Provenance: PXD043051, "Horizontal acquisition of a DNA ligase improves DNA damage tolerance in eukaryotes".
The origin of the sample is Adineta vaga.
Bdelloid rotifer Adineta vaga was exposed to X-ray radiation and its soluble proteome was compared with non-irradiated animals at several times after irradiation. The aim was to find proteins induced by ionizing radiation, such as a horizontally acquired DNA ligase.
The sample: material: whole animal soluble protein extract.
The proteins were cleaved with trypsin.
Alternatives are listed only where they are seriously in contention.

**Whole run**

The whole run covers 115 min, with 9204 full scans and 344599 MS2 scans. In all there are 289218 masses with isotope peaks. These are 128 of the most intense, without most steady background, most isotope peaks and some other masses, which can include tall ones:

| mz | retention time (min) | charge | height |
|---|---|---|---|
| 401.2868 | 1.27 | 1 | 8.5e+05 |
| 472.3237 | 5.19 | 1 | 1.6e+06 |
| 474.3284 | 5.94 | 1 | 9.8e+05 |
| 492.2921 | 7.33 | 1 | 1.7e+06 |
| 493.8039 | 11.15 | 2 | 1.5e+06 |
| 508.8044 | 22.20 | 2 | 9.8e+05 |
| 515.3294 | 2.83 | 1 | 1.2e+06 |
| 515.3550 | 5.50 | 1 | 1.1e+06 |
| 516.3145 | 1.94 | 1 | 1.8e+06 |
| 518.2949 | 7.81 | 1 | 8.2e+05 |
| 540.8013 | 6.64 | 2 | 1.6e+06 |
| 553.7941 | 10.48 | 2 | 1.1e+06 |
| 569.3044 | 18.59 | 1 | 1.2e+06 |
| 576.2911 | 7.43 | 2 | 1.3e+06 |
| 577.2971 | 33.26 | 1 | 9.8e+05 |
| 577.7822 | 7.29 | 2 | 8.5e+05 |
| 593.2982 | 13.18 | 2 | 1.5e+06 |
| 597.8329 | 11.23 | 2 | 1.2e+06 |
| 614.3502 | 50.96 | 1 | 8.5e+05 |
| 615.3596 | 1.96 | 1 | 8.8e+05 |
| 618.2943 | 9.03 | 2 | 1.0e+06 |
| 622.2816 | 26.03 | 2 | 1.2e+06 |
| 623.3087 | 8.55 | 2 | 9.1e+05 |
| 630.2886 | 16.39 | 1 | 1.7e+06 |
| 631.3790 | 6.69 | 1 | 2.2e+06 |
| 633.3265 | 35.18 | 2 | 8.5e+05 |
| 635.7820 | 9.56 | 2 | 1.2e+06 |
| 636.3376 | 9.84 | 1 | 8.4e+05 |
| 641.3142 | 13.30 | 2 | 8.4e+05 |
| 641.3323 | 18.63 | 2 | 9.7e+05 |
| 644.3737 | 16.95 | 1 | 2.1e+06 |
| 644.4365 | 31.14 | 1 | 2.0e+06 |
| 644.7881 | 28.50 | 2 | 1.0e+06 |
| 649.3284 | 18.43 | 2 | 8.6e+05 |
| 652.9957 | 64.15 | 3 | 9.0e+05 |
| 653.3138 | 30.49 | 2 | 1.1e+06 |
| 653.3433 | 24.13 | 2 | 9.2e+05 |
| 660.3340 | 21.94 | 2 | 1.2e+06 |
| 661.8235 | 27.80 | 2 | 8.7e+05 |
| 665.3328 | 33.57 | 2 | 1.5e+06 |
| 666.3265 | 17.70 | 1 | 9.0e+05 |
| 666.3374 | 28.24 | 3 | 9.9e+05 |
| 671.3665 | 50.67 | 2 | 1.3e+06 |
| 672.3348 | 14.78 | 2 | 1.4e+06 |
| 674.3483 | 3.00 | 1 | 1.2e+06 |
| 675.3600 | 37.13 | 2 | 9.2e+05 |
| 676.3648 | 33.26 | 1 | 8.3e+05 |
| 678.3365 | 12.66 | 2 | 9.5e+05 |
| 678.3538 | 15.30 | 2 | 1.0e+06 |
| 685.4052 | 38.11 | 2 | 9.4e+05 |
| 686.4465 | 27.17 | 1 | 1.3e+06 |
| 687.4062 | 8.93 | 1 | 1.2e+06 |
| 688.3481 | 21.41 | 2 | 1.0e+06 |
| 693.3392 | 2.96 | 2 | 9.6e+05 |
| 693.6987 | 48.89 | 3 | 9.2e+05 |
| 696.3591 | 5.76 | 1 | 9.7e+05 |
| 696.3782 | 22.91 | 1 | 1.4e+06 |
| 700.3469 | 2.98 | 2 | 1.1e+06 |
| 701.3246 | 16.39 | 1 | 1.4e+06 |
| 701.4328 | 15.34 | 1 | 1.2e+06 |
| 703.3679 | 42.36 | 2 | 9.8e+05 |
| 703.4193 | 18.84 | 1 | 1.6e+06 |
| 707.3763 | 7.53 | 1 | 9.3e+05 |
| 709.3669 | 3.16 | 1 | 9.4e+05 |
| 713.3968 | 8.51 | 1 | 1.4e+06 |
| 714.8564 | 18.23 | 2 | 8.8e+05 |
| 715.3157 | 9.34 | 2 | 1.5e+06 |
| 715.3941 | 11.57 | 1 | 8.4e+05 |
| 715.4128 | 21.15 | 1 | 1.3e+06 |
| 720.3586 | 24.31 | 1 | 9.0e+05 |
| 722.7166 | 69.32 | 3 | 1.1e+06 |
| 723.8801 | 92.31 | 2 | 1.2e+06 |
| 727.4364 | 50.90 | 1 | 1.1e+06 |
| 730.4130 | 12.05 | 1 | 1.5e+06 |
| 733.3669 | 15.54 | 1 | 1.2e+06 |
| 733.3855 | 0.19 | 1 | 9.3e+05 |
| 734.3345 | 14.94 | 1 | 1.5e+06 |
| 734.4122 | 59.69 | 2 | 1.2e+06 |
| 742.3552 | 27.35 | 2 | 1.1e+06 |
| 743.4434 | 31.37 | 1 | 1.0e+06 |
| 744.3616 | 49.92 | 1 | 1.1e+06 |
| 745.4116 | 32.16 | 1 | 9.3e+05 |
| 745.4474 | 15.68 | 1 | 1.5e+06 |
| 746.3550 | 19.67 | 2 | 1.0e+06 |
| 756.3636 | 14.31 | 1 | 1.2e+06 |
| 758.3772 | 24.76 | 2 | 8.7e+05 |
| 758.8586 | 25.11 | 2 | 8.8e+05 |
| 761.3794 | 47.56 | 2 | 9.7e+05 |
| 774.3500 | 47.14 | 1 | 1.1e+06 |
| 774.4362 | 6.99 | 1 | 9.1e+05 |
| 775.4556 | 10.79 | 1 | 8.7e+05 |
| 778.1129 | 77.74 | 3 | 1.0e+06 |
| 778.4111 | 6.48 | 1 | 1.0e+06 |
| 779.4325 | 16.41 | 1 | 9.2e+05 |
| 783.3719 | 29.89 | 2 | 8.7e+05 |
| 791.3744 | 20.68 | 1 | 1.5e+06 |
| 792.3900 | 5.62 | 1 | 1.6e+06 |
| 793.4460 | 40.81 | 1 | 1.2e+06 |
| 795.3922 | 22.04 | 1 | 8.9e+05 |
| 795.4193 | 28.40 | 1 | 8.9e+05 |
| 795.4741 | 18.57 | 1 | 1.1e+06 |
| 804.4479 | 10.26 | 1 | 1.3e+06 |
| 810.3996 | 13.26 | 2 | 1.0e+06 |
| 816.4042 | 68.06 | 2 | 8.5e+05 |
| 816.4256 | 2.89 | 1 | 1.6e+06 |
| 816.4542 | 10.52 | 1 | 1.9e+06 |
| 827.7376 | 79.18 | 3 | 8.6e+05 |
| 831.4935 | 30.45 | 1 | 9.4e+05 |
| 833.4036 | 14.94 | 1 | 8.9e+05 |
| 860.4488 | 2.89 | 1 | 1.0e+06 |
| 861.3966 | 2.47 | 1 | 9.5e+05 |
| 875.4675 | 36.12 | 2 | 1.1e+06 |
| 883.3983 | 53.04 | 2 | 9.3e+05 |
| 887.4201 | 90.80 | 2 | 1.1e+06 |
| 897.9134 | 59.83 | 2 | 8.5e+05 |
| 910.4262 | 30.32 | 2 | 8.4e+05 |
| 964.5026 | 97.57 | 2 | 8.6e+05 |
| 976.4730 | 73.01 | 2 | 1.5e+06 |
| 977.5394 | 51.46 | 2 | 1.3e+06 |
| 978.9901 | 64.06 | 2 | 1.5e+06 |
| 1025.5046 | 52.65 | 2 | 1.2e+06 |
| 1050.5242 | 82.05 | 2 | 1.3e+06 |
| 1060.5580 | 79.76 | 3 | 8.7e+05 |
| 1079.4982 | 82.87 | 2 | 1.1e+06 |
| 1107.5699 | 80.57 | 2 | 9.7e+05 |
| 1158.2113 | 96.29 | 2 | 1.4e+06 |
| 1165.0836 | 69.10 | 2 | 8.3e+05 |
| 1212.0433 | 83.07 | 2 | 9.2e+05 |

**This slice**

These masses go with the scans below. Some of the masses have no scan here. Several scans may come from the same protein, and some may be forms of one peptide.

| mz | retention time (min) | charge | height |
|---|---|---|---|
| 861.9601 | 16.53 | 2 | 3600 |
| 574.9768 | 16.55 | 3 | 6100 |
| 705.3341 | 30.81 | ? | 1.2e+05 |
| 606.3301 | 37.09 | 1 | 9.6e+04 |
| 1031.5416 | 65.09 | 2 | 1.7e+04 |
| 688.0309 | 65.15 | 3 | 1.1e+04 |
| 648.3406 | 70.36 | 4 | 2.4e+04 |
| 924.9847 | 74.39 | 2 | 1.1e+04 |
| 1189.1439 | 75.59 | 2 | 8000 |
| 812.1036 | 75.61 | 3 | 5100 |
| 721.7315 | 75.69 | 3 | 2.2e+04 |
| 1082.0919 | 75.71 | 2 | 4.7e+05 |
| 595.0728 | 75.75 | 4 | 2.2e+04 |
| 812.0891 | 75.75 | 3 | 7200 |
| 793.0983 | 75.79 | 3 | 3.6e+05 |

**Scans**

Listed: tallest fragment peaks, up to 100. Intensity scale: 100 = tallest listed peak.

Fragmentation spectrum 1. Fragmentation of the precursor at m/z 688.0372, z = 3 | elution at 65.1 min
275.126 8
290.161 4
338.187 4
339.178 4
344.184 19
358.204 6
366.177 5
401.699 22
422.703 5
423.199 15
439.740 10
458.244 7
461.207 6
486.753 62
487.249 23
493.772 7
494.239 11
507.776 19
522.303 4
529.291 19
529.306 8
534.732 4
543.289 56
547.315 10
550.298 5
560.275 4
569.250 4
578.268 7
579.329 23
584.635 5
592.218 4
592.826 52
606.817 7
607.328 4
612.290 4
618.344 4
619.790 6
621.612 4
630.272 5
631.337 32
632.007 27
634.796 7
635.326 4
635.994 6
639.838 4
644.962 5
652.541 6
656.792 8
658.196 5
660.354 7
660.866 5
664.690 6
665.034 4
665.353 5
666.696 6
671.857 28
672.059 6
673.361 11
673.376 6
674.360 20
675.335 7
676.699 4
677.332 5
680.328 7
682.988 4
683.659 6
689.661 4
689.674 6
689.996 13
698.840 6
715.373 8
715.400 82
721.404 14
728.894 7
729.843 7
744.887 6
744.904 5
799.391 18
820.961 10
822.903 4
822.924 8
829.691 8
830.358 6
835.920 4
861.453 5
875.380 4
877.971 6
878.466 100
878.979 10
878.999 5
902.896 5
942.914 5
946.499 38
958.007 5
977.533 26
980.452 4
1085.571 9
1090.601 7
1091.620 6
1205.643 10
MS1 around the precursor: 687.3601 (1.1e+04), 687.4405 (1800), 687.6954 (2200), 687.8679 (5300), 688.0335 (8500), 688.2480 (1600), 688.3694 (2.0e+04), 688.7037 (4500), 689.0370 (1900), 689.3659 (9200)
Proposed peptides:
- AVHDAILHDLVYPAEITGK (near certain)
Peak assignments: b3-H2O at 290.161 | EIT internal at 344.184 | y7++ at 358.204 | LHD internal at 366.177 | b4 at 423.199 | y8++ at 439.740 | YPAE internal at 461.207 | b9++ at 486.753 | b5 at 494.239 | y5-H2O at 529.291 | b10++ at 543.289 | y5 at 547.315 | a6 at 579.329 | b11++ at 592.826 | b6 at 607.328 | y6 at 618.344 | y17+++ at 631.337 | b12-H2O++ at 665.353 | y12++ at 671.857 | b12++ at 674.360 | y7 at 715.400 | b15++ at 822.924 | y16++ at 877.971 | y8 at 878.466 | y17++ at 946.499 | y9 at 977.533 | b10 at 1085.571 | y10 at 1090.601 | y11 at 1205.643

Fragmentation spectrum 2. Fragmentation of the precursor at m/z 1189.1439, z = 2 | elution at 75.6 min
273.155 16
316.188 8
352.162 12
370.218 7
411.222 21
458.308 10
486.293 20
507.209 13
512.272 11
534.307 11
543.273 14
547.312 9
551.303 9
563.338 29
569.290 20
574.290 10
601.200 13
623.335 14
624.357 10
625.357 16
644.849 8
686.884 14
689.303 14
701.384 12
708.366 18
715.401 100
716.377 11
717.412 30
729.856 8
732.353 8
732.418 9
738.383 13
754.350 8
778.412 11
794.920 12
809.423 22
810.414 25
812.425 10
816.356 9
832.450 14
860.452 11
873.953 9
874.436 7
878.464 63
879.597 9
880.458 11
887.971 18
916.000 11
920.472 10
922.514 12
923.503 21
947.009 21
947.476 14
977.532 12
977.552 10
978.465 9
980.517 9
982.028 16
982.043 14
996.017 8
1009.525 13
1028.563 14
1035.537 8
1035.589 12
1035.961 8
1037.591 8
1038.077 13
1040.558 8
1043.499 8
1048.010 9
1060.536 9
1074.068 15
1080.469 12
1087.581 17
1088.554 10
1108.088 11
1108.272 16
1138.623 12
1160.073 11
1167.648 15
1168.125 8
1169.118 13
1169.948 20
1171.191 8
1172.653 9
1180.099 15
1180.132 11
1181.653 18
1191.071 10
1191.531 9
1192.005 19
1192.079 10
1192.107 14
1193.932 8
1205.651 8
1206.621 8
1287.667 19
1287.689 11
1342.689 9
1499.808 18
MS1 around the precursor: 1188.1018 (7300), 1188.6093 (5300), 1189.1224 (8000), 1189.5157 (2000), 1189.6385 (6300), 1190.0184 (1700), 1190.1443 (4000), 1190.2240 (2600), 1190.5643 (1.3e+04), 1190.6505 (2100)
Compared with scan 1, this peptide measures about 315.18 Da heavier. The peaks in common include that scan's y5, y7, y8, y9 and y11. Shifted by that mass, divided by the ion's charge: scan 1's b4 to 738.383 (b7 here), b5 to 809.423 (b8 here), b6 to 922.514 (b9 here), b15++ to 980.517 (b18++ here).
Proposed peptides:
- TLTAVHDAILHDLVYPAEITGK (near certain)
Peak assignments: b3 at 316.188 | VHD internal at 352.162 | PAEI internal at 411.222 | b5 at 486.293 | PAEIT internal at 512.272 | y5 at 547.312 | y7 at 715.401 | b7 at 738.383 | b8 at 809.423 | y8-H2O at 860.452 | y8 at 878.464 | b17++ at 916.000 | b9 at 922.514 | y9 at 977.532 | b18++ at 980.517 | b10 at 1035.589 | b20++ at 1087.581 | y21++ at 1138.623 | b11 at 1172.653 | precursor-H2O++ at 1180.132 | y11 at 1205.651 | b12 at 1287.667 | y12 at 1342.689 | b14 at 1499.808

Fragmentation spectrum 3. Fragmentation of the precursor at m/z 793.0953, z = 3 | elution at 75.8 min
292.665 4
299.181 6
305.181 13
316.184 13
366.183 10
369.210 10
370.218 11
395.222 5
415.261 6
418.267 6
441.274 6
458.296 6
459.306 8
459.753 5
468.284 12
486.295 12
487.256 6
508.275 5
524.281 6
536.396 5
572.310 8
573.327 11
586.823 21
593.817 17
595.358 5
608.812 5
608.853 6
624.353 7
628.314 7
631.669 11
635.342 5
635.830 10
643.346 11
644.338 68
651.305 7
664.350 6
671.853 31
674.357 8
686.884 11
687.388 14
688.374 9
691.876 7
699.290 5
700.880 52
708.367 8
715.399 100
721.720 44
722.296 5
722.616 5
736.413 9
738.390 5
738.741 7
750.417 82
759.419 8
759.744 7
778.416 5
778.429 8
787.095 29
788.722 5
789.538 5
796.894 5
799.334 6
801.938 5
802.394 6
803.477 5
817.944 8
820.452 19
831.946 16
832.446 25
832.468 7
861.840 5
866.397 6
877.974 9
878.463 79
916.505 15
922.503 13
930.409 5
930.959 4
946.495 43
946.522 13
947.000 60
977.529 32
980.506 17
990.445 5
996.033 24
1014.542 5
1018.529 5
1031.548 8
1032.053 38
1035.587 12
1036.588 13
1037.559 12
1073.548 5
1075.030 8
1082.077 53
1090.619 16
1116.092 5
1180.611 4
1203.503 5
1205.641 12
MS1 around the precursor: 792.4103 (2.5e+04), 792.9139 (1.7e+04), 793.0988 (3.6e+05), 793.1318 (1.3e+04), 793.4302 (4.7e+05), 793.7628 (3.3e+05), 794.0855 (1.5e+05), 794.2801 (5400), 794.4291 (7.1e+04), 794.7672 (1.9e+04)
Same neutral mass as scan 2, in a different charge state and at about the same time. Recurring here: that scan's b7, b9, b10, b18++, y7, y8, y9 and y11.
Proposed peptides:
- TLTAVHDAILHDLVYPAEITGK (near certain)
Peak assignments: y3 at 305.181 | b3 at 316.184 | b4-H2O at 369.210 | y4 at 418.267 | a5 at 458.296 | b5-H2O at 468.284 | b5 at 486.295 | b11++ at 586.823 | b12-H2O++ at 635.342 | b12++ at 644.338 | y12++ at 671.853 | b13-H2O++ at 691.876 | b13++ at 700.880 | y7 at 715.399 | y20+++ at 721.720 | b7 at 738.390 | b14++ at 750.417 | y21+++ at 759.419 | precursor-H2O+++ at 787.095 | y15++ at 820.452 | b15++ at 831.946 | b15++ 13C at 832.446 | y16++ at 877.974 | y8 at 878.463 | b9 at 922.503 | y17++ at 946.495 | y17++ 13C at 947.000 | y9 at 977.529 | b18++ at 980.506 | y18++ at 996.033 | y19++ at 1031.548 | b10 at 1035.587 | b10 13C at 1036.588 | y20-NH3++ at 1073.548 | y20++ at 1082.077 | y10 at 1090.619 | b21++ at 1116.092 | y11 at 1205.641

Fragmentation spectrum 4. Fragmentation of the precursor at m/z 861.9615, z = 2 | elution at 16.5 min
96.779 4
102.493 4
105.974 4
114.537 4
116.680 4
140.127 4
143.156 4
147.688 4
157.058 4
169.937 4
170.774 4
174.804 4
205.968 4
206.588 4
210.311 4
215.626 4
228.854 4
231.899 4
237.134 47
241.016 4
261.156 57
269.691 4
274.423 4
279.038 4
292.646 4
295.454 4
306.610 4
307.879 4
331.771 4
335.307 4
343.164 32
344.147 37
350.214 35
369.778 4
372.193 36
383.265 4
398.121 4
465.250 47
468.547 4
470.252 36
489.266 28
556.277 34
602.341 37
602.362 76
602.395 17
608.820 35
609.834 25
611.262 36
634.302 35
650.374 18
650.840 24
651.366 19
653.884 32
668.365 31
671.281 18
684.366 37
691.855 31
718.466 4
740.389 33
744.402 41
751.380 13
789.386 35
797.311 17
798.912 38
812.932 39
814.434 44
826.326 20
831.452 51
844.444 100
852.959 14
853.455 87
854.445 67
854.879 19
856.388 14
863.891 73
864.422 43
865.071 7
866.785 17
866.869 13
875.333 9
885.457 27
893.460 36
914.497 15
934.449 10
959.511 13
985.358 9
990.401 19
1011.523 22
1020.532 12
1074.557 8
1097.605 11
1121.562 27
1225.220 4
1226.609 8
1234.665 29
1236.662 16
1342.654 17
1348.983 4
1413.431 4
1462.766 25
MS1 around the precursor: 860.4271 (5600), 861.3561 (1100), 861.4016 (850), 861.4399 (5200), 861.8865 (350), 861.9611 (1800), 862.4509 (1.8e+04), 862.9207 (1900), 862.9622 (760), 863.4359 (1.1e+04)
Proposed peptides:
- VHLDK[+57.0215]NQQTLVENK (likely)
Peak assignments: b2 at 237.134 | y2 at 261.156 | b3 at 350.214 | y3-H2O at 372.193 | b4 at 465.250 | y4 at 489.266 | y5 at 602.341 | b10-H2O++ at 608.820 | b5 at 650.374 | y7-NH3 at 814.434 | y7 at 831.452 | precursor-H2O++ at 852.959 | precursor-NH3++ at 853.455 | y8 at 959.511 | b8 at 1020.532 | b9 at 1121.562 | b10 at 1234.665 | b12 at 1462.766

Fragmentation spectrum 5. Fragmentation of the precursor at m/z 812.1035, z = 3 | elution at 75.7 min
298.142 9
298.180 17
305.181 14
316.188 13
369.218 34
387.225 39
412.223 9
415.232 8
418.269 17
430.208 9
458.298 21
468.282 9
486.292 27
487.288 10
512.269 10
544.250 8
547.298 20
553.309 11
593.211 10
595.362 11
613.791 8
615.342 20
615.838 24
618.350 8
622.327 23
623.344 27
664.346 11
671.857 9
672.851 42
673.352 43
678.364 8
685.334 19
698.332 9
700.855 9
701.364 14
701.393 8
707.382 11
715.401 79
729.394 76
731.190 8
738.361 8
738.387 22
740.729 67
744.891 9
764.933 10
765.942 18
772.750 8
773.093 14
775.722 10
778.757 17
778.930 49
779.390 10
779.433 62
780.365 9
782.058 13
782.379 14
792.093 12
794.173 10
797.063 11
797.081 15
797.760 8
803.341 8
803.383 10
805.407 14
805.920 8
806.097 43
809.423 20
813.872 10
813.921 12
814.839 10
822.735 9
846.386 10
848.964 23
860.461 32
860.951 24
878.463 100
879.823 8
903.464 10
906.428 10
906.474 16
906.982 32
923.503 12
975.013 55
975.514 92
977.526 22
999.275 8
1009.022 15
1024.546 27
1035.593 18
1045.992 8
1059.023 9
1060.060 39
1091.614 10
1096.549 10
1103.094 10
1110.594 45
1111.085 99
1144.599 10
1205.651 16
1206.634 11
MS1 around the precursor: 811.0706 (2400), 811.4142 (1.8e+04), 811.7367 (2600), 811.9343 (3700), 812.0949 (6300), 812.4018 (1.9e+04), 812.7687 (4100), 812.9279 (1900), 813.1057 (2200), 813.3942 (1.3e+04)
Against scan 2, this peptide measures about 57.02 Da heavier. The peaks in common include that scan's b5, b7, b8, b10, y7, y8, y9 and y11. Moved by the same mass, divided by the ion's charge: that scan's b18++ to 1009.022.
Proposed peptides:
- TLTAVHDAILH[+57.0215]DLVYPAEITGK (likely)
Peak assignments: PAE internal at 298.142 | b3-H2O at 298.180 | y3 at 305.181 | b3 at 316.188 | b4-H2O at 369.218 | b4 at 387.225 | y4 at 418.269 | a5 at 458.298 | b5-H2O at 468.282 | b5 at 486.292 | y5 at 547.298 | a6 at 595.362 | b11++ at 615.342 | b11++ 13C at 615.838 | y6 at 618.350 | b6 at 623.344 | b12++ at 672.851 | b12++ 13C at 673.352 | y7 at 715.401 | b13++ at 729.394 | b7 at 738.387 | y20+++ at 740.729 | b14++ at 778.930 | b14++ 13C at 779.433 | precursor-H2O+++ at 806.097 | b8 at 809.423 | y15++ at 848.964 | b15++ at 860.461 | y8 at 878.463 | y16++ at 906.474 | y16++ 13C at 906.982 | y17++ at 975.013 | y17++ 13C at 975.514 | y9 at 977.526 | b18++ at 1009.022 | y18++ at 1024.546 | b10 at 1035.593 | y19++ at 1060.060 | y20++ at 1110.594 | b21++ at 1144.599 | y11 at 1205.651

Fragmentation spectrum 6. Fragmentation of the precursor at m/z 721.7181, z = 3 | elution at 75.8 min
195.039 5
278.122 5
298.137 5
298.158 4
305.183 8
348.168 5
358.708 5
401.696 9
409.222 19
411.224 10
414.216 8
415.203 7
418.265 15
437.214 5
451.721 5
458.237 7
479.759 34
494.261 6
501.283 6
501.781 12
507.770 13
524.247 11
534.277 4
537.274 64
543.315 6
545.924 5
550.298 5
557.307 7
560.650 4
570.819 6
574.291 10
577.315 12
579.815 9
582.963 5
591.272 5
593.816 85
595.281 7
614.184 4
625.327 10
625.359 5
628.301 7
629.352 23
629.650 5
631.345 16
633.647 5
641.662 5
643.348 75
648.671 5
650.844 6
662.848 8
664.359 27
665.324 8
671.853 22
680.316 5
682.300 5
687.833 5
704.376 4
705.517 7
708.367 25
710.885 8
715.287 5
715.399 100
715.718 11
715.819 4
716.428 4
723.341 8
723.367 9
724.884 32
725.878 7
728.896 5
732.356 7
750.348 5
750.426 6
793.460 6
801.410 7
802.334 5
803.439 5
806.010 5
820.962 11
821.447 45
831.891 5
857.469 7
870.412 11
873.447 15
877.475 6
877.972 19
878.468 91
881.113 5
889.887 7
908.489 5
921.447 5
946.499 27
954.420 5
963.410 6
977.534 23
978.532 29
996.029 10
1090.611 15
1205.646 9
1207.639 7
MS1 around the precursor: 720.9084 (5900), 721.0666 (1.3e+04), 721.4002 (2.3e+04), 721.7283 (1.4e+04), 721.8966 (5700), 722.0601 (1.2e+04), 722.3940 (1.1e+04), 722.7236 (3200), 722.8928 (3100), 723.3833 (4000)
Against scan 1, the neutral mass is about 101.04 Da heavier. The peaks in common include that scan's y7, y8, y9, y10, y11, y12++, y16++ and y17++. Shifted by that mass, divided by the ion's charge: that scan's b4 to 524.247 (b5 here), b5 to 595.281 (b6 here), b6 to 708.367 (b7 here), b9++ to 537.274 (b10++ here), b10++ to 593.816 (b11++ here).
Proposed peptides:
- TAVHDAILHDLVYPAEITGK (near certain)
Peak assignments: y3 at 305.183 | b4 at 409.222 | b8++ at 411.224 | y4 at 418.265 | HDAI internal at 437.214 | b9++ at 479.759 | b5 at 524.247 | b10++ at 537.274 | b11++ at 593.816 | b6 at 595.281 | b12++ at 643.348 | y12-H2O++ at 662.848 | y18+++ at 664.359 | y12++ at 671.853 | b7 at 708.367 | y7 at 715.399 | precursor-H2O+++ at 715.718 | b13++ at 724.884 | a8 at 793.460 | b8-H2O at 803.439 | b8 at 821.447 | b16++ at 873.447 | y16++ at 877.972 | y8 at 878.468 | y17++ at 946.499 | y9 at 977.534 | y18++ at 996.029 | y10 at 1090.611 | y11 at 1205.646

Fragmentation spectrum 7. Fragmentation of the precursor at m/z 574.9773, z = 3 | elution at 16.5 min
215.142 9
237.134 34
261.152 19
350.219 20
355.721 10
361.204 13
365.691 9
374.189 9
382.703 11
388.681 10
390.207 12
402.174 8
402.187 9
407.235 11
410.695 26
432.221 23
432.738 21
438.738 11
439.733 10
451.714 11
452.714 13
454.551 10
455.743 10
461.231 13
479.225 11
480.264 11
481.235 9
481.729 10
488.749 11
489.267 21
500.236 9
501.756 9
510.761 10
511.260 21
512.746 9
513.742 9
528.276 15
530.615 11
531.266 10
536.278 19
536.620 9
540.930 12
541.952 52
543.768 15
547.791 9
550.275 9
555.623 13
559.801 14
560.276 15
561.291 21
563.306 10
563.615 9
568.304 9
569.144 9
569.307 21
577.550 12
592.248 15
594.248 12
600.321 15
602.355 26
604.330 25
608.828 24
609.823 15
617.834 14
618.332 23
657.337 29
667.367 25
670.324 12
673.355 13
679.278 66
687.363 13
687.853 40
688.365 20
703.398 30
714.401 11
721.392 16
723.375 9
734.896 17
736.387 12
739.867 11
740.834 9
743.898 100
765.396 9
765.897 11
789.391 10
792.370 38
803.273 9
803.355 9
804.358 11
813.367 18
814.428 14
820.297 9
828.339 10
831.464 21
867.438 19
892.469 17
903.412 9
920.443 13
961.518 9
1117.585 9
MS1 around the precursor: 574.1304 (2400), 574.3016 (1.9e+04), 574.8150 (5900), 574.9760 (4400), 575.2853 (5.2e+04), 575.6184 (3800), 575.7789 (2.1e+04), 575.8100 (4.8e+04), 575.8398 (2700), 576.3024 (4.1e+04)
Proposed peptides:
- VHLDK[+57.0215]NQQTLVENK (likely)
Peak assignments: b2 at 237.134 | y2 at 261.152 | b3 at 350.219 | b6-NH3++ at 374.189 | b6++ at 382.703 | y7-H2O++ at 407.235 | y8++ at 480.264 | y4 at 489.267 | b8-H2O++ at 501.756 | b8++ at 510.761 | y9-H2O++ at 528.276 | y13+++ at 541.952 | b9++ at 561.291 | precursor-NH3+++ at 569.307 | y5 at 602.355 | b10-H2O++ at 608.828 | b10++ at 617.834 | b11++ at 667.367 | y11++ at 687.363 | y6 at 703.398 | b12-NH3++ at 723.375 | y12-H2O++ at 734.896 | y12++ at 743.898 | y7-NH3 at 814.428 | y7 at 831.464 | b7 at 892.469

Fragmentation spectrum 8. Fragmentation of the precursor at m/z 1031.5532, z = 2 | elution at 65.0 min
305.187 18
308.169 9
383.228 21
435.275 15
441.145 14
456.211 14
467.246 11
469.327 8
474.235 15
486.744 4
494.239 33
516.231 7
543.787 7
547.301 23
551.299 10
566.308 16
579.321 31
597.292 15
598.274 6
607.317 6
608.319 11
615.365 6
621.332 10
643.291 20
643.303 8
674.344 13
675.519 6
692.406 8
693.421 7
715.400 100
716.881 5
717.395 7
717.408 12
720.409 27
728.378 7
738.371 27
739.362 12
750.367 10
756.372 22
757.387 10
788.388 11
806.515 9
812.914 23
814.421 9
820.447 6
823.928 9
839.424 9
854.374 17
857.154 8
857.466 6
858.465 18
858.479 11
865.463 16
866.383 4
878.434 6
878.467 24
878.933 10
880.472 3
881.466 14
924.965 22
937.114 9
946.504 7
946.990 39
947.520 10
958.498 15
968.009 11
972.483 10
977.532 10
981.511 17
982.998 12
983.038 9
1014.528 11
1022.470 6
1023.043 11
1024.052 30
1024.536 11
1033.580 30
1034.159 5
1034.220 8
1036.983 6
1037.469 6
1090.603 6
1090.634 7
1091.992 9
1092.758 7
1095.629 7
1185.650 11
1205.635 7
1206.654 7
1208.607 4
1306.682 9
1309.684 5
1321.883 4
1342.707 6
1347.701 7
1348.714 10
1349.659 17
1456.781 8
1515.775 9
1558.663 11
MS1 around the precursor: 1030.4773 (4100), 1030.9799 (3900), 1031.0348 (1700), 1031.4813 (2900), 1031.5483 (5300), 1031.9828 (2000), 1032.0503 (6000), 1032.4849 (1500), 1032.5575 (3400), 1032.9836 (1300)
Same neutral mass as scan 1, at another charge and at about the same time. Recurring here: that scan's b12++, y5, y7, y8, y9, y10, y11 and y17++.
Proposed peptides:
- AVHDAILHDLVYPAEITGK (near certain)
Peak assignments: y3 at 305.187 | b3 at 308.169 | b9++ at 486.744 | b5 at 494.239 | y5 at 547.301 | a6 at 579.321 | b6 at 607.317 | b12++ at 674.344 | a7 at 692.406 | y7 at 715.400 | b7 at 720.409 | y15++ at 820.447 | b8 at 857.466 | y8 at 878.467 | y17++ at 946.504 | b18++ at 958.498 | b9 at 972.483 | y9 at 977.532 | precursor-NH3++ at 1023.043 | y10 at 1090.603 | y11 at 1205.635 | y12 at 1342.707 | b12 at 1347.701 | b12 13C at 1348.714 | b14 at 1515.775

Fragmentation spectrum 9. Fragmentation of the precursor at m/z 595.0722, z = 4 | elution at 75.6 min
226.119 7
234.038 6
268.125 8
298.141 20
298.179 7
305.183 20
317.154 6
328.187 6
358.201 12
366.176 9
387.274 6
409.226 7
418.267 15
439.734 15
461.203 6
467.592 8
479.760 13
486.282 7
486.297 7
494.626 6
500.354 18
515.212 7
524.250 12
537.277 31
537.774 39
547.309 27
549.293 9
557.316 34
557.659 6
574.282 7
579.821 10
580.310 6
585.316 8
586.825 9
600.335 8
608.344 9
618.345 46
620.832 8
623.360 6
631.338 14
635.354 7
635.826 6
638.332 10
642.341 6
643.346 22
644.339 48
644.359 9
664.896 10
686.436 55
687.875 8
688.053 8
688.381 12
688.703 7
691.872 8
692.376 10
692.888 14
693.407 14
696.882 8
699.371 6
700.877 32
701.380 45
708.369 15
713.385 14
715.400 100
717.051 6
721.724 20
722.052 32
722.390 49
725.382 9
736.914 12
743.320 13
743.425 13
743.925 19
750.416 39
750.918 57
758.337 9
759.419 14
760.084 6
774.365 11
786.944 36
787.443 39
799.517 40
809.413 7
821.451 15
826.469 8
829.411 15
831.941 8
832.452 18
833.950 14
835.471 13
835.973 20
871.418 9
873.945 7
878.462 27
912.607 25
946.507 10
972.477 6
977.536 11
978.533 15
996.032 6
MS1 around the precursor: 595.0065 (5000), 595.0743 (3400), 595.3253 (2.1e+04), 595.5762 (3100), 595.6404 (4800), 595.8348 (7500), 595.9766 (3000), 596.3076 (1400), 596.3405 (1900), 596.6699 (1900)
Same neutral mass as scan 3, in a different charge state and at about the same time. Recurring here: that scan's y4, y7, y8, y9, y17++, y18++, y20+++ and y21+++.
Proposed peptides:
- TLTAVHDAILHDLVYPAEITGK (near certain)
Peak assignments: PAE internal at 298.141 | b3-H2O at 298.179 | y3 at 305.183 | DLV internal at 328.187 | y7++ at 358.201 | LHD internal at 366.176 | y4 at 418.267 | y8++ at 439.734 | YPAE internal at 461.203 | b13+++ at 467.592 | b5 at 486.297 | y5 at 547.309 | b11++ at 586.825 | y6-H2O at 600.335 | y6 at 618.345 | b6 at 623.360 | y17+++ at 631.338 | b12++ at 644.339 | b13-H2O++ at 691.872 | b13-H2O++ 13C at 692.376 | b13++ at 700.877 | b13++ 13C at 701.380 | y7 at 715.400 | y20+++ at 721.724 | b20+++ at 725.382 | b14++ at 750.416 | b14++ 13C at 750.918 | y21+++ at 759.419 | b8 at 809.413 | b15++ at 831.941 | y8 at 878.462 | y17++ at 946.507 | y9 at 977.536 | y18++ at 996.032

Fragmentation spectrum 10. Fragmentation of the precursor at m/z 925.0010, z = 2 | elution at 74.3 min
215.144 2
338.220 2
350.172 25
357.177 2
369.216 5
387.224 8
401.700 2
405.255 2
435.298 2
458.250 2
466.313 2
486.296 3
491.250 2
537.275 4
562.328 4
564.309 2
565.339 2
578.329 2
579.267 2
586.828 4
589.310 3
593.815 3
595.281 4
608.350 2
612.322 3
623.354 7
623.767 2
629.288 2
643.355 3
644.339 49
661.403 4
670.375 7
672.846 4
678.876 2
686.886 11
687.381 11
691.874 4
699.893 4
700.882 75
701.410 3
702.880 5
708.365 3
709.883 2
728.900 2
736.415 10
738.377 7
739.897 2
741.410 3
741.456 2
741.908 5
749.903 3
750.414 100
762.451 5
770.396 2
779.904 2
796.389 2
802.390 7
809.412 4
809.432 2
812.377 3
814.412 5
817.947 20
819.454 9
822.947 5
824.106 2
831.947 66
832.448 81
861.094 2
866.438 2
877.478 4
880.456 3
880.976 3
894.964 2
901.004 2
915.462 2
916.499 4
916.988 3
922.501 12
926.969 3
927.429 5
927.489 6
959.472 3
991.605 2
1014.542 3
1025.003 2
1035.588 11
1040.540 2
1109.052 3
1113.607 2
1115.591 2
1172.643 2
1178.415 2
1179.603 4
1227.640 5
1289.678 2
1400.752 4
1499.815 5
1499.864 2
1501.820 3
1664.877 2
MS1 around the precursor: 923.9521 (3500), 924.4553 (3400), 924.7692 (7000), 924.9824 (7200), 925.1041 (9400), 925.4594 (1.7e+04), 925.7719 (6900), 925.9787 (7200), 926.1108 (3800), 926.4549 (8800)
Against scan 9, this peptide measures about 528.27 Da lighter. Recurring here: that scan's b5, b6, b8, b11++, b12++, b13++, b14++ and b15++.
Proposed peptides:
- TLTAVHDAILHDLVYPA (near certain)
Peak assignments: y3 at 350.172 | b4-H2O at 369.216 | b4 at 387.224 | b5 at 486.296 | DLVY internal at 491.250 | y5 at 562.328 | b11++ at 586.828 | b6 at 623.354 | b12++ at 644.339 | b13-H2O++ at 691.874 | b13++ at 700.882 | b7 at 738.377 | b14-H2O++ at 741.410 | b14-H2O++ 13C at 741.908 | b14++ at 750.414 | y7-H2O at 796.389 | b8 at 809.412 | y7 at 814.412 | b15-H2O++ at 822.947 | b15++ at 831.947 | b15++ 13C at 832.448 | precursor-NH3++ at 916.499 | b9 at 922.501 | y8 at 927.489 | b10 at 1035.588 | b11 at 1172.643 | b13 at 1400.752 | b14 at 1499.815

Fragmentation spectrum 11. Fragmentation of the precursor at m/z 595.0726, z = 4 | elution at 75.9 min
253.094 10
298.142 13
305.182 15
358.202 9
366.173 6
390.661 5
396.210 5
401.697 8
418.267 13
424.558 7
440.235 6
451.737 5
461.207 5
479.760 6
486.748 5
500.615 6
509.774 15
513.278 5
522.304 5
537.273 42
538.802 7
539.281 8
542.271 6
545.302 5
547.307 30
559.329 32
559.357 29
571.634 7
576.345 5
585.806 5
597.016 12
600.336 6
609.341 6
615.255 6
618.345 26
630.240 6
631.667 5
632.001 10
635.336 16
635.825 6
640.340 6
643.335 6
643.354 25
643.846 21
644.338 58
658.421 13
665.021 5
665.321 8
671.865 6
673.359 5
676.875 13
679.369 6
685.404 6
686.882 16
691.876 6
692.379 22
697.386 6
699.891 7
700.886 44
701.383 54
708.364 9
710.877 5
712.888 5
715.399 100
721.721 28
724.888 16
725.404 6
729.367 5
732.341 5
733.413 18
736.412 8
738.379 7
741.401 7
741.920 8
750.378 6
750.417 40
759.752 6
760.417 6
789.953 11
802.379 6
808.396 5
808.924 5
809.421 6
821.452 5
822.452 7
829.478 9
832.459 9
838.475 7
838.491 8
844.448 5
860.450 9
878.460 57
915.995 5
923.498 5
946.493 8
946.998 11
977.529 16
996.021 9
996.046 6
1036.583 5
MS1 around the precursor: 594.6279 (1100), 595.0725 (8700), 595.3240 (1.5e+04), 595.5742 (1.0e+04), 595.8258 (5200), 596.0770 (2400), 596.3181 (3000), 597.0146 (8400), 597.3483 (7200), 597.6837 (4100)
Same precursor as scan 9 and at about the same time. Recurring here: that scan's y6, y7, y7++, y8, y9, y17++, y18++ and y20+++.
Proposed peptides:
- TLTAVHDAILHDLVYPAEITGK (near certain)
Peak assignments: HD internal at 253.094 | PAE internal at 298.142 | y3 at 305.182 | y7++ at 358.202 | b8-H2O++ at 396.210 | y4 at 418.267 | YPAE internal at 461.207 | b14+++ at 500.615 | y5 at 547.307 | y6-H2O at 600.336 | y6 at 618.345 | b12-H2O++ at 635.336 | b12++ at 644.338 | y12++ at 671.865 | b13-H2O++ at 691.876 | y7-H2O at 697.386 | b13++ at 700.886 | b13++ 13C at 701.383 | y7 at 715.399 | y20+++ at 721.721 | b7 at 738.379 | b14-H2O++ at 741.401 | b14++ at 750.417 | b8 at 809.421 | y8-H2O at 860.450 | y8 at 878.460 | b17++ at 915.995 | y17++ at 946.493 | y17++ 13C at 946.998 | y9 at 977.529 | y18++ at 996.046

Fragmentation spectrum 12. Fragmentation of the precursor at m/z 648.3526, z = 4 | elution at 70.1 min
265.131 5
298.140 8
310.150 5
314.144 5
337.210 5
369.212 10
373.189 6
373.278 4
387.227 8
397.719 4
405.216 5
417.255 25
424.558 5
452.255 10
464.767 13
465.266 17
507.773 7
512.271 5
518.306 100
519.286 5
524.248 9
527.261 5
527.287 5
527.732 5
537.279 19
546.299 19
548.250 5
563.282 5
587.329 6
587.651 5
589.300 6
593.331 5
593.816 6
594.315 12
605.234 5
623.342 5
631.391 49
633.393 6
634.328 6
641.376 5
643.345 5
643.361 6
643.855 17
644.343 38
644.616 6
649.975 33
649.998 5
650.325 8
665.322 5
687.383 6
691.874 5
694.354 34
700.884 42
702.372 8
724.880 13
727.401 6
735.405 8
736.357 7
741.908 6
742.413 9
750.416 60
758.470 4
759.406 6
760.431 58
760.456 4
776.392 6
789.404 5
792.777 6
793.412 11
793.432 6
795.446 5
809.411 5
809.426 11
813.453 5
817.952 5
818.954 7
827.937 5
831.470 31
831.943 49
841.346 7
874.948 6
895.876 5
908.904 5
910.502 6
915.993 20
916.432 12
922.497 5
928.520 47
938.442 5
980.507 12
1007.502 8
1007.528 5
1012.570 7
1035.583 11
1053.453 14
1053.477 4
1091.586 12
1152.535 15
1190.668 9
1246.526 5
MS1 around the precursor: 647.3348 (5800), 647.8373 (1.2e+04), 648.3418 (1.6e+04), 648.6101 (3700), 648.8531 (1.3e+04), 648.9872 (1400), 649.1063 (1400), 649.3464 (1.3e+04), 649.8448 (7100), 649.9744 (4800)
Compared with scan 2, this peptide measures about 213.11 Da heavier. Recurring here: scan 2's b8, b9, b10, b17++ and b18++. Shifted by that mass: scan 2's y5 to 760.431 (y6 here), y7 to 928.520 (y8 here), y8 to 1091.586 (y9 here).
Proposed peptides:
- TLTAVHDAILHDLVYPAEITGK[+57.0215]R (likely)
Peak assignments: PAE internal at 298.140 | b4-H2O at 369.212 | b4 at 387.227 | b8++ at 405.216 | y3 at 417.255 | y8++ at 464.767 | PAEIT internal at 512.271 | y4 at 518.306 | y13+++ at 519.286 | y9++ at 546.299 | b6 at 623.342 | y5 at 631.391 | y11-H2O++ at 643.361 | precursor-H2O++++ at 643.855 | b12++ at 644.343 | b13-H2O++ at 691.874 | b13++ at 700.884 | y18+++ at 702.372 | y19+++ at 735.405 | y6-H2O at 742.413 | b14++ at 750.416 | y6 at 760.431 | b8 at 809.411 | y7-H2O at 813.453 | y7 at 831.470 | b15++ at 831.943 | y8-H2O at 910.502 | b17++ at 915.993 | b9 at 922.497 | y8 at 928.520 | b18++ at 980.507 | b10 at 1035.583 | y9 at 1091.586 | y10 at 1190.668

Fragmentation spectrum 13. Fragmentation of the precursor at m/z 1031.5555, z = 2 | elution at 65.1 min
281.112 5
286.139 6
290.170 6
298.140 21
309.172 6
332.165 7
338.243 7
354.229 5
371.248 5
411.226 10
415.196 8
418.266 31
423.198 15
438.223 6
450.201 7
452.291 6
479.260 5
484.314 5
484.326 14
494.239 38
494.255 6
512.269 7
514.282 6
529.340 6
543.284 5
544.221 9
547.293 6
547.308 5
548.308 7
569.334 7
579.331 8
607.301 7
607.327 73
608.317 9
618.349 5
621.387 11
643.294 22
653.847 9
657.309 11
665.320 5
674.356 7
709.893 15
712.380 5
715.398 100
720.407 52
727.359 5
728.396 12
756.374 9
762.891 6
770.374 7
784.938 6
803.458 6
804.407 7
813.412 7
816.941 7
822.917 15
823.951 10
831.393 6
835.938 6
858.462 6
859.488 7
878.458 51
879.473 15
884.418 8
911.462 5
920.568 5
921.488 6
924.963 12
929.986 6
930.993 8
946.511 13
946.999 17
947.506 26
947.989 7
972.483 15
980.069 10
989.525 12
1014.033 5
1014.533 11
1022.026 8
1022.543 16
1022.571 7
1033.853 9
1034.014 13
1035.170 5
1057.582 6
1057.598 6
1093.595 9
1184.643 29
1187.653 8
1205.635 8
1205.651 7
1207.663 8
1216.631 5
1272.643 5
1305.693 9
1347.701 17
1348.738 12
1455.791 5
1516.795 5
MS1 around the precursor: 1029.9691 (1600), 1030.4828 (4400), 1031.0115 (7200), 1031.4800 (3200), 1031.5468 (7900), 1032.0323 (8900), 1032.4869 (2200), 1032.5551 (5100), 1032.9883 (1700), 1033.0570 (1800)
The same precursor as scan 8 and at about the same time. Shared peaks include that scan's b9, b12, b12++, y5, y7, y8, y11 and y17++.
Proposed peptides:
- AVHDAILHDLVYPAEITGK (near certain)
Peak assignments: PAE internal at 298.140 | PAEI internal at 411.226 | y4 at 418.266 | b4 at 423.198 | ILHD internal at 479.260 | b5 at 494.239 | PAEIT internal at 512.269 | b10++ at 543.284 | y5 at 547.308 | b6 at 607.327 | y6 at 618.349 | b12++ at 674.356 | y7 at 715.398 | b7 at 720.407 | y13++ at 728.396 | y14++ at 784.938 | b15++ at 822.917 | y8 at 878.458 | b16++ at 879.473 | b17++ at 929.986 | y17++ at 946.511 | b9 at 972.483 | precursor-H2O++ at 1022.543 | b11 at 1184.643 | y11-H2O at 1187.653 | y11 at 1205.635 | b12 at 1347.701 | y13 at 1455.791

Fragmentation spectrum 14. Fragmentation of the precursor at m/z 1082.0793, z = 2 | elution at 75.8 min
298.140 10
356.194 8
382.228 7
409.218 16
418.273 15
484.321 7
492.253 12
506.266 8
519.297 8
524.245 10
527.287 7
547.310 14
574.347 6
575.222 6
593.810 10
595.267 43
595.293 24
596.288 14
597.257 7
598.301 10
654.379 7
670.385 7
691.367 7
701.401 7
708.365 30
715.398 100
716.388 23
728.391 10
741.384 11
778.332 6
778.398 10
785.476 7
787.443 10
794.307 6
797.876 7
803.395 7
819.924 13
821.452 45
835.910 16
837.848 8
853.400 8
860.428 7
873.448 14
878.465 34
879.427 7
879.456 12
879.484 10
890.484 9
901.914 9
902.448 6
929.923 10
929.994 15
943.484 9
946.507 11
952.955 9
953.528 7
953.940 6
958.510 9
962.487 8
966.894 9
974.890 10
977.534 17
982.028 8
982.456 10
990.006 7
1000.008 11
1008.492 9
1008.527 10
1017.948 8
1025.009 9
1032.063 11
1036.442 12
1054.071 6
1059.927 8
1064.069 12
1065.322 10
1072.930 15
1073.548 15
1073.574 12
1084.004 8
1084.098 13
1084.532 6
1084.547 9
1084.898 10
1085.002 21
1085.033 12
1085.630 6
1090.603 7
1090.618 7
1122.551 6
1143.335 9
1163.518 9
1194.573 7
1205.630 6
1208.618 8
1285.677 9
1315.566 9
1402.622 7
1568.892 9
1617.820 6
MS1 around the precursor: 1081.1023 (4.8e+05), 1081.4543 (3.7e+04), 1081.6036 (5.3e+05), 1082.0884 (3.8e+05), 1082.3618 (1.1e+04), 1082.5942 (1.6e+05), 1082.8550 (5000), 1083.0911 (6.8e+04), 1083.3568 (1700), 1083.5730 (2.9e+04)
The same neutral mass as scan 6, at another charge and at about the same time. The peaks in common include scan 6's b16++, y4, y7, y8, y9, y10, y11 and y17++.
Proposed peptides:
- TAVHDAILHDLVYPAEITGK (near certain)
Peak assignments: PAE internal at 298.140 | b4 at 409.218 | y4 at 418.273 | b5 at 524.245 | y5 at 547.310 | b11++ at 593.810 | b6 at 595.293 | b7 at 708.365 | y7 at 715.398 | y13++ at 728.391 | b8 at 821.452 | b16++ at 873.448 | y8 at 878.465 | b17++ at 929.994 | y17++ at 946.507 | b9 at 958.510 | y9 at 977.534 | b19-H2O++ at 1000.008 | b10 at 1073.548 | precursor-NH3++ at 1073.574 | y10 at 1090.618 | y11 at 1205.630 | b12 at 1285.677 | y14 at 1568.892

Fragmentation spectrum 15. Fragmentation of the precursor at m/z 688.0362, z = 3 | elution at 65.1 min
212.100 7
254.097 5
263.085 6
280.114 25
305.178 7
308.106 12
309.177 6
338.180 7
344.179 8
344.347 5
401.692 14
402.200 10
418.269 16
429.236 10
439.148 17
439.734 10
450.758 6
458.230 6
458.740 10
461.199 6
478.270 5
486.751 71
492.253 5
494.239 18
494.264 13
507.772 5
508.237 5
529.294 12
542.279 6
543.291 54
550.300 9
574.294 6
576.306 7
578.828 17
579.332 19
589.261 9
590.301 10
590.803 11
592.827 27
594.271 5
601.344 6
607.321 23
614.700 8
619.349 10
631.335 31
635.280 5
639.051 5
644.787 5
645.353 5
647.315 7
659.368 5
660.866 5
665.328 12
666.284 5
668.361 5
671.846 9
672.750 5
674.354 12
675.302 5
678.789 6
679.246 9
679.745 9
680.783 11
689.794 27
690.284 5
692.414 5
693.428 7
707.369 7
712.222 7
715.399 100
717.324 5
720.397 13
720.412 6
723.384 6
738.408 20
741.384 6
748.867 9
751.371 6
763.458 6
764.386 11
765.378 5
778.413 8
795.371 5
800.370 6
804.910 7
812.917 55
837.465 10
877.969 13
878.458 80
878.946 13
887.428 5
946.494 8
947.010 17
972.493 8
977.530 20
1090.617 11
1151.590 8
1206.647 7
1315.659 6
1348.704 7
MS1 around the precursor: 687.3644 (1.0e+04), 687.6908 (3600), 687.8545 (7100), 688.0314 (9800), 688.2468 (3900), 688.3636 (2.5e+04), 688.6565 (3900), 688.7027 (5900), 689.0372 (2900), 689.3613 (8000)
Same precursor as scan 1 and at about the same time. The peaks in common include that scan's y8, y8++, y9, y10, y12++, y16++, y17++ and y17+++.
Proposed peptides:
- AVHDAILHDLVYPAEITGK (near certain)
Peak assignments: b4++ at 212.100 | y3 at 305.178 | EIT internal at 344.179 | y4 at 418.269 | b8++ at 429.236 | y8++ at 439.734 | b9++ at 486.751 | b5 at 494.239 | y5-H2O at 529.294 | b10++ at 543.291 | b11++ at 592.827 | b6 at 607.321 | y17+++ at 631.335 | y12++ at 671.846 | b12++ at 674.354 | a7 at 692.414 | y7 at 715.399 | b7 at 720.397 | y16++ at 877.969 | y8 at 878.458 | y17++ at 946.494 | b9 at 972.493 | y9 at 977.530 | y10 at 1090.617

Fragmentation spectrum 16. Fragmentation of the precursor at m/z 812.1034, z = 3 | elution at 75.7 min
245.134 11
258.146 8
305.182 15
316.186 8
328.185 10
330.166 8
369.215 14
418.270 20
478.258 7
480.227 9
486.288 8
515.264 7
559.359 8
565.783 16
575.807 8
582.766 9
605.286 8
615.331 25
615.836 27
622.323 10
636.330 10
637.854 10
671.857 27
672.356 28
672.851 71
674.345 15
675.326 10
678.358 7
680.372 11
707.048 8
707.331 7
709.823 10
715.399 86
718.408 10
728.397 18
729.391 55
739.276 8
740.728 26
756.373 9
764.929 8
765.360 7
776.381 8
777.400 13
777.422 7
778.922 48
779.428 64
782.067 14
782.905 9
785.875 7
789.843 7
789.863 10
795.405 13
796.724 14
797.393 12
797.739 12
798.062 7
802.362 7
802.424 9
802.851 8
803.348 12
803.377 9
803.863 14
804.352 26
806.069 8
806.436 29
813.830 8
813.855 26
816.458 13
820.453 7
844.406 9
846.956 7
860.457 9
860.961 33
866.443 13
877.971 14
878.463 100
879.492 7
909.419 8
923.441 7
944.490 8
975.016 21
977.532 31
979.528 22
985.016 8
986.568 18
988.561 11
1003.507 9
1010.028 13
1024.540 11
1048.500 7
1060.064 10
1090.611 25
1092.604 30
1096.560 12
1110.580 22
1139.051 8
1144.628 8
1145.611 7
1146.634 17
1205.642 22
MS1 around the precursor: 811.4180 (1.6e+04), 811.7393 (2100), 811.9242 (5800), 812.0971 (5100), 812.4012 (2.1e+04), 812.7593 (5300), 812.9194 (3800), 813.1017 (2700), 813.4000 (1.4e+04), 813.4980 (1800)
Relative to scan 2, the neutral mass is about 57.02 Da heavier. Shared peaks include scan 2's b3, b5, y7, y8, y9 and y11. Shifted by that mass, divided by the ion's charge: that scan's b7 to 795.405, b8 to 866.443, b9 to 979.528, b10 to 1092.604, b17++ to 944.490.
Proposed peptides:
- TLTAVH[+57.0215]DAILHDLVYPAEITGK (very likely)
Peak assignments: y3 at 305.182 | b3 at 316.186 | DLV internal at 328.185 | b4-H2O at 369.215 | y4 at 418.270 | b5 at 486.288 | b11++ at 615.331 | b11++ 13C at 615.836 | y12++ at 671.857 | y12++ 13C at 672.356 | b12++ at 672.851 | b6 at 680.372 | y19+++ at 707.048 | y7 at 715.399 | y13++ at 728.397 | b13++ at 729.391 | y20+++ at 740.728 | b7-H2O at 777.400 | b14++ at 778.922 | b14++ 13C at 779.428 | b7 at 795.405 | precursor-NH3+++ at 806.436 | y15++ at 820.453 | b15++ at 860.457 | b8 at 866.443 | y16++ at 877.971 | y8 at 878.463 | b17++ at 944.490 | y17++ at 975.016 | y9 at 977.532 | b9 at 979.528 | y18++ at 1024.540 | y19++ at 1060.064 | y10 at 1090.611 | b10 at 1092.604 | y20++ at 1110.580 | y11 at 1205.642

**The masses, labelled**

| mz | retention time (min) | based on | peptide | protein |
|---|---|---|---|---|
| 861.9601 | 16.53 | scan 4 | VHLDK[+57.0215]NQQTLVENK (uncertain) | 40S ribosomal protein S7 (Q56J84), if the peptide is right |
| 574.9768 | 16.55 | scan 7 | VHLDK[+57.0215]NQQTLVENK (uncertain) | 40S ribosomal protein S7 (Q56J84), if the peptide is right |
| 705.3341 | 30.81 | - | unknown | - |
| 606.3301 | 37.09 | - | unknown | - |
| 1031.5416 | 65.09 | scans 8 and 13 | AVHDAILHDLVYPAEITGK | 40S ribosomal protein S7 (Q56J84) |
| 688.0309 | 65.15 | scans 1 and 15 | AVHDAILHDLVYPAEITGK | 40S ribosomal protein S7 (Q56J84) |
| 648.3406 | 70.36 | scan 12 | TLTAVHDAILHDLVYPAEITGK[+57.0215]R (uncertain) | 40S ribosomal protein S7 (Q56J84), if the peptide is right |
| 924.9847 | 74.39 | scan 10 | TLTAVHDAILHDLVYPA | 40S ribosomal protein S7 (Q56J84) |
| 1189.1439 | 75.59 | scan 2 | TLTAVHDAILHDLVYPAEITGK | 40S ribosomal protein S7 (Q56J84) |
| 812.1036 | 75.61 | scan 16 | TLTAVH[+57.0215]DAILHDLVYPAEITGK | 40S ribosomal protein S7 (Q56J84) |
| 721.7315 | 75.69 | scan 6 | TAVHDAILHDLVYPAEITGK | 40S ribosomal protein S7 (Q56J84) |
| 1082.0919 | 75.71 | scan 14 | TAVHDAILHDLVYPAEITGK | 40S ribosomal protein S7 (Q56J84) |
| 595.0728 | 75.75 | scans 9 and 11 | TLTAVHDAILHDLVYPAEITGK | 40S ribosomal protein S7 (Q56J84) |
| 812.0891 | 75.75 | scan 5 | TLTAVHDAILH[+57.0215]DLVYPAEITGK (uncertain) | 40S ribosomal protein S7 (Q56J84), if the peptide is right |
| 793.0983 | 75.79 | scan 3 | TLTAVHDAILHDLVYPAEITGK | 40S ribosomal protein S7 (Q56J84) |

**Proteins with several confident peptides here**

- Scans 1, 2, 3, 6, 8, 9, 10, 11, 13, 14, 15 and 16: 4 peptides of 40S ribosomal protein S7 (EDS130_LOCUS35769, Q56J84, Adineta ricciae). These scans cover residues 119-140 of its 192 residues. Scans 4, 5, 7 and 12 may belong here too.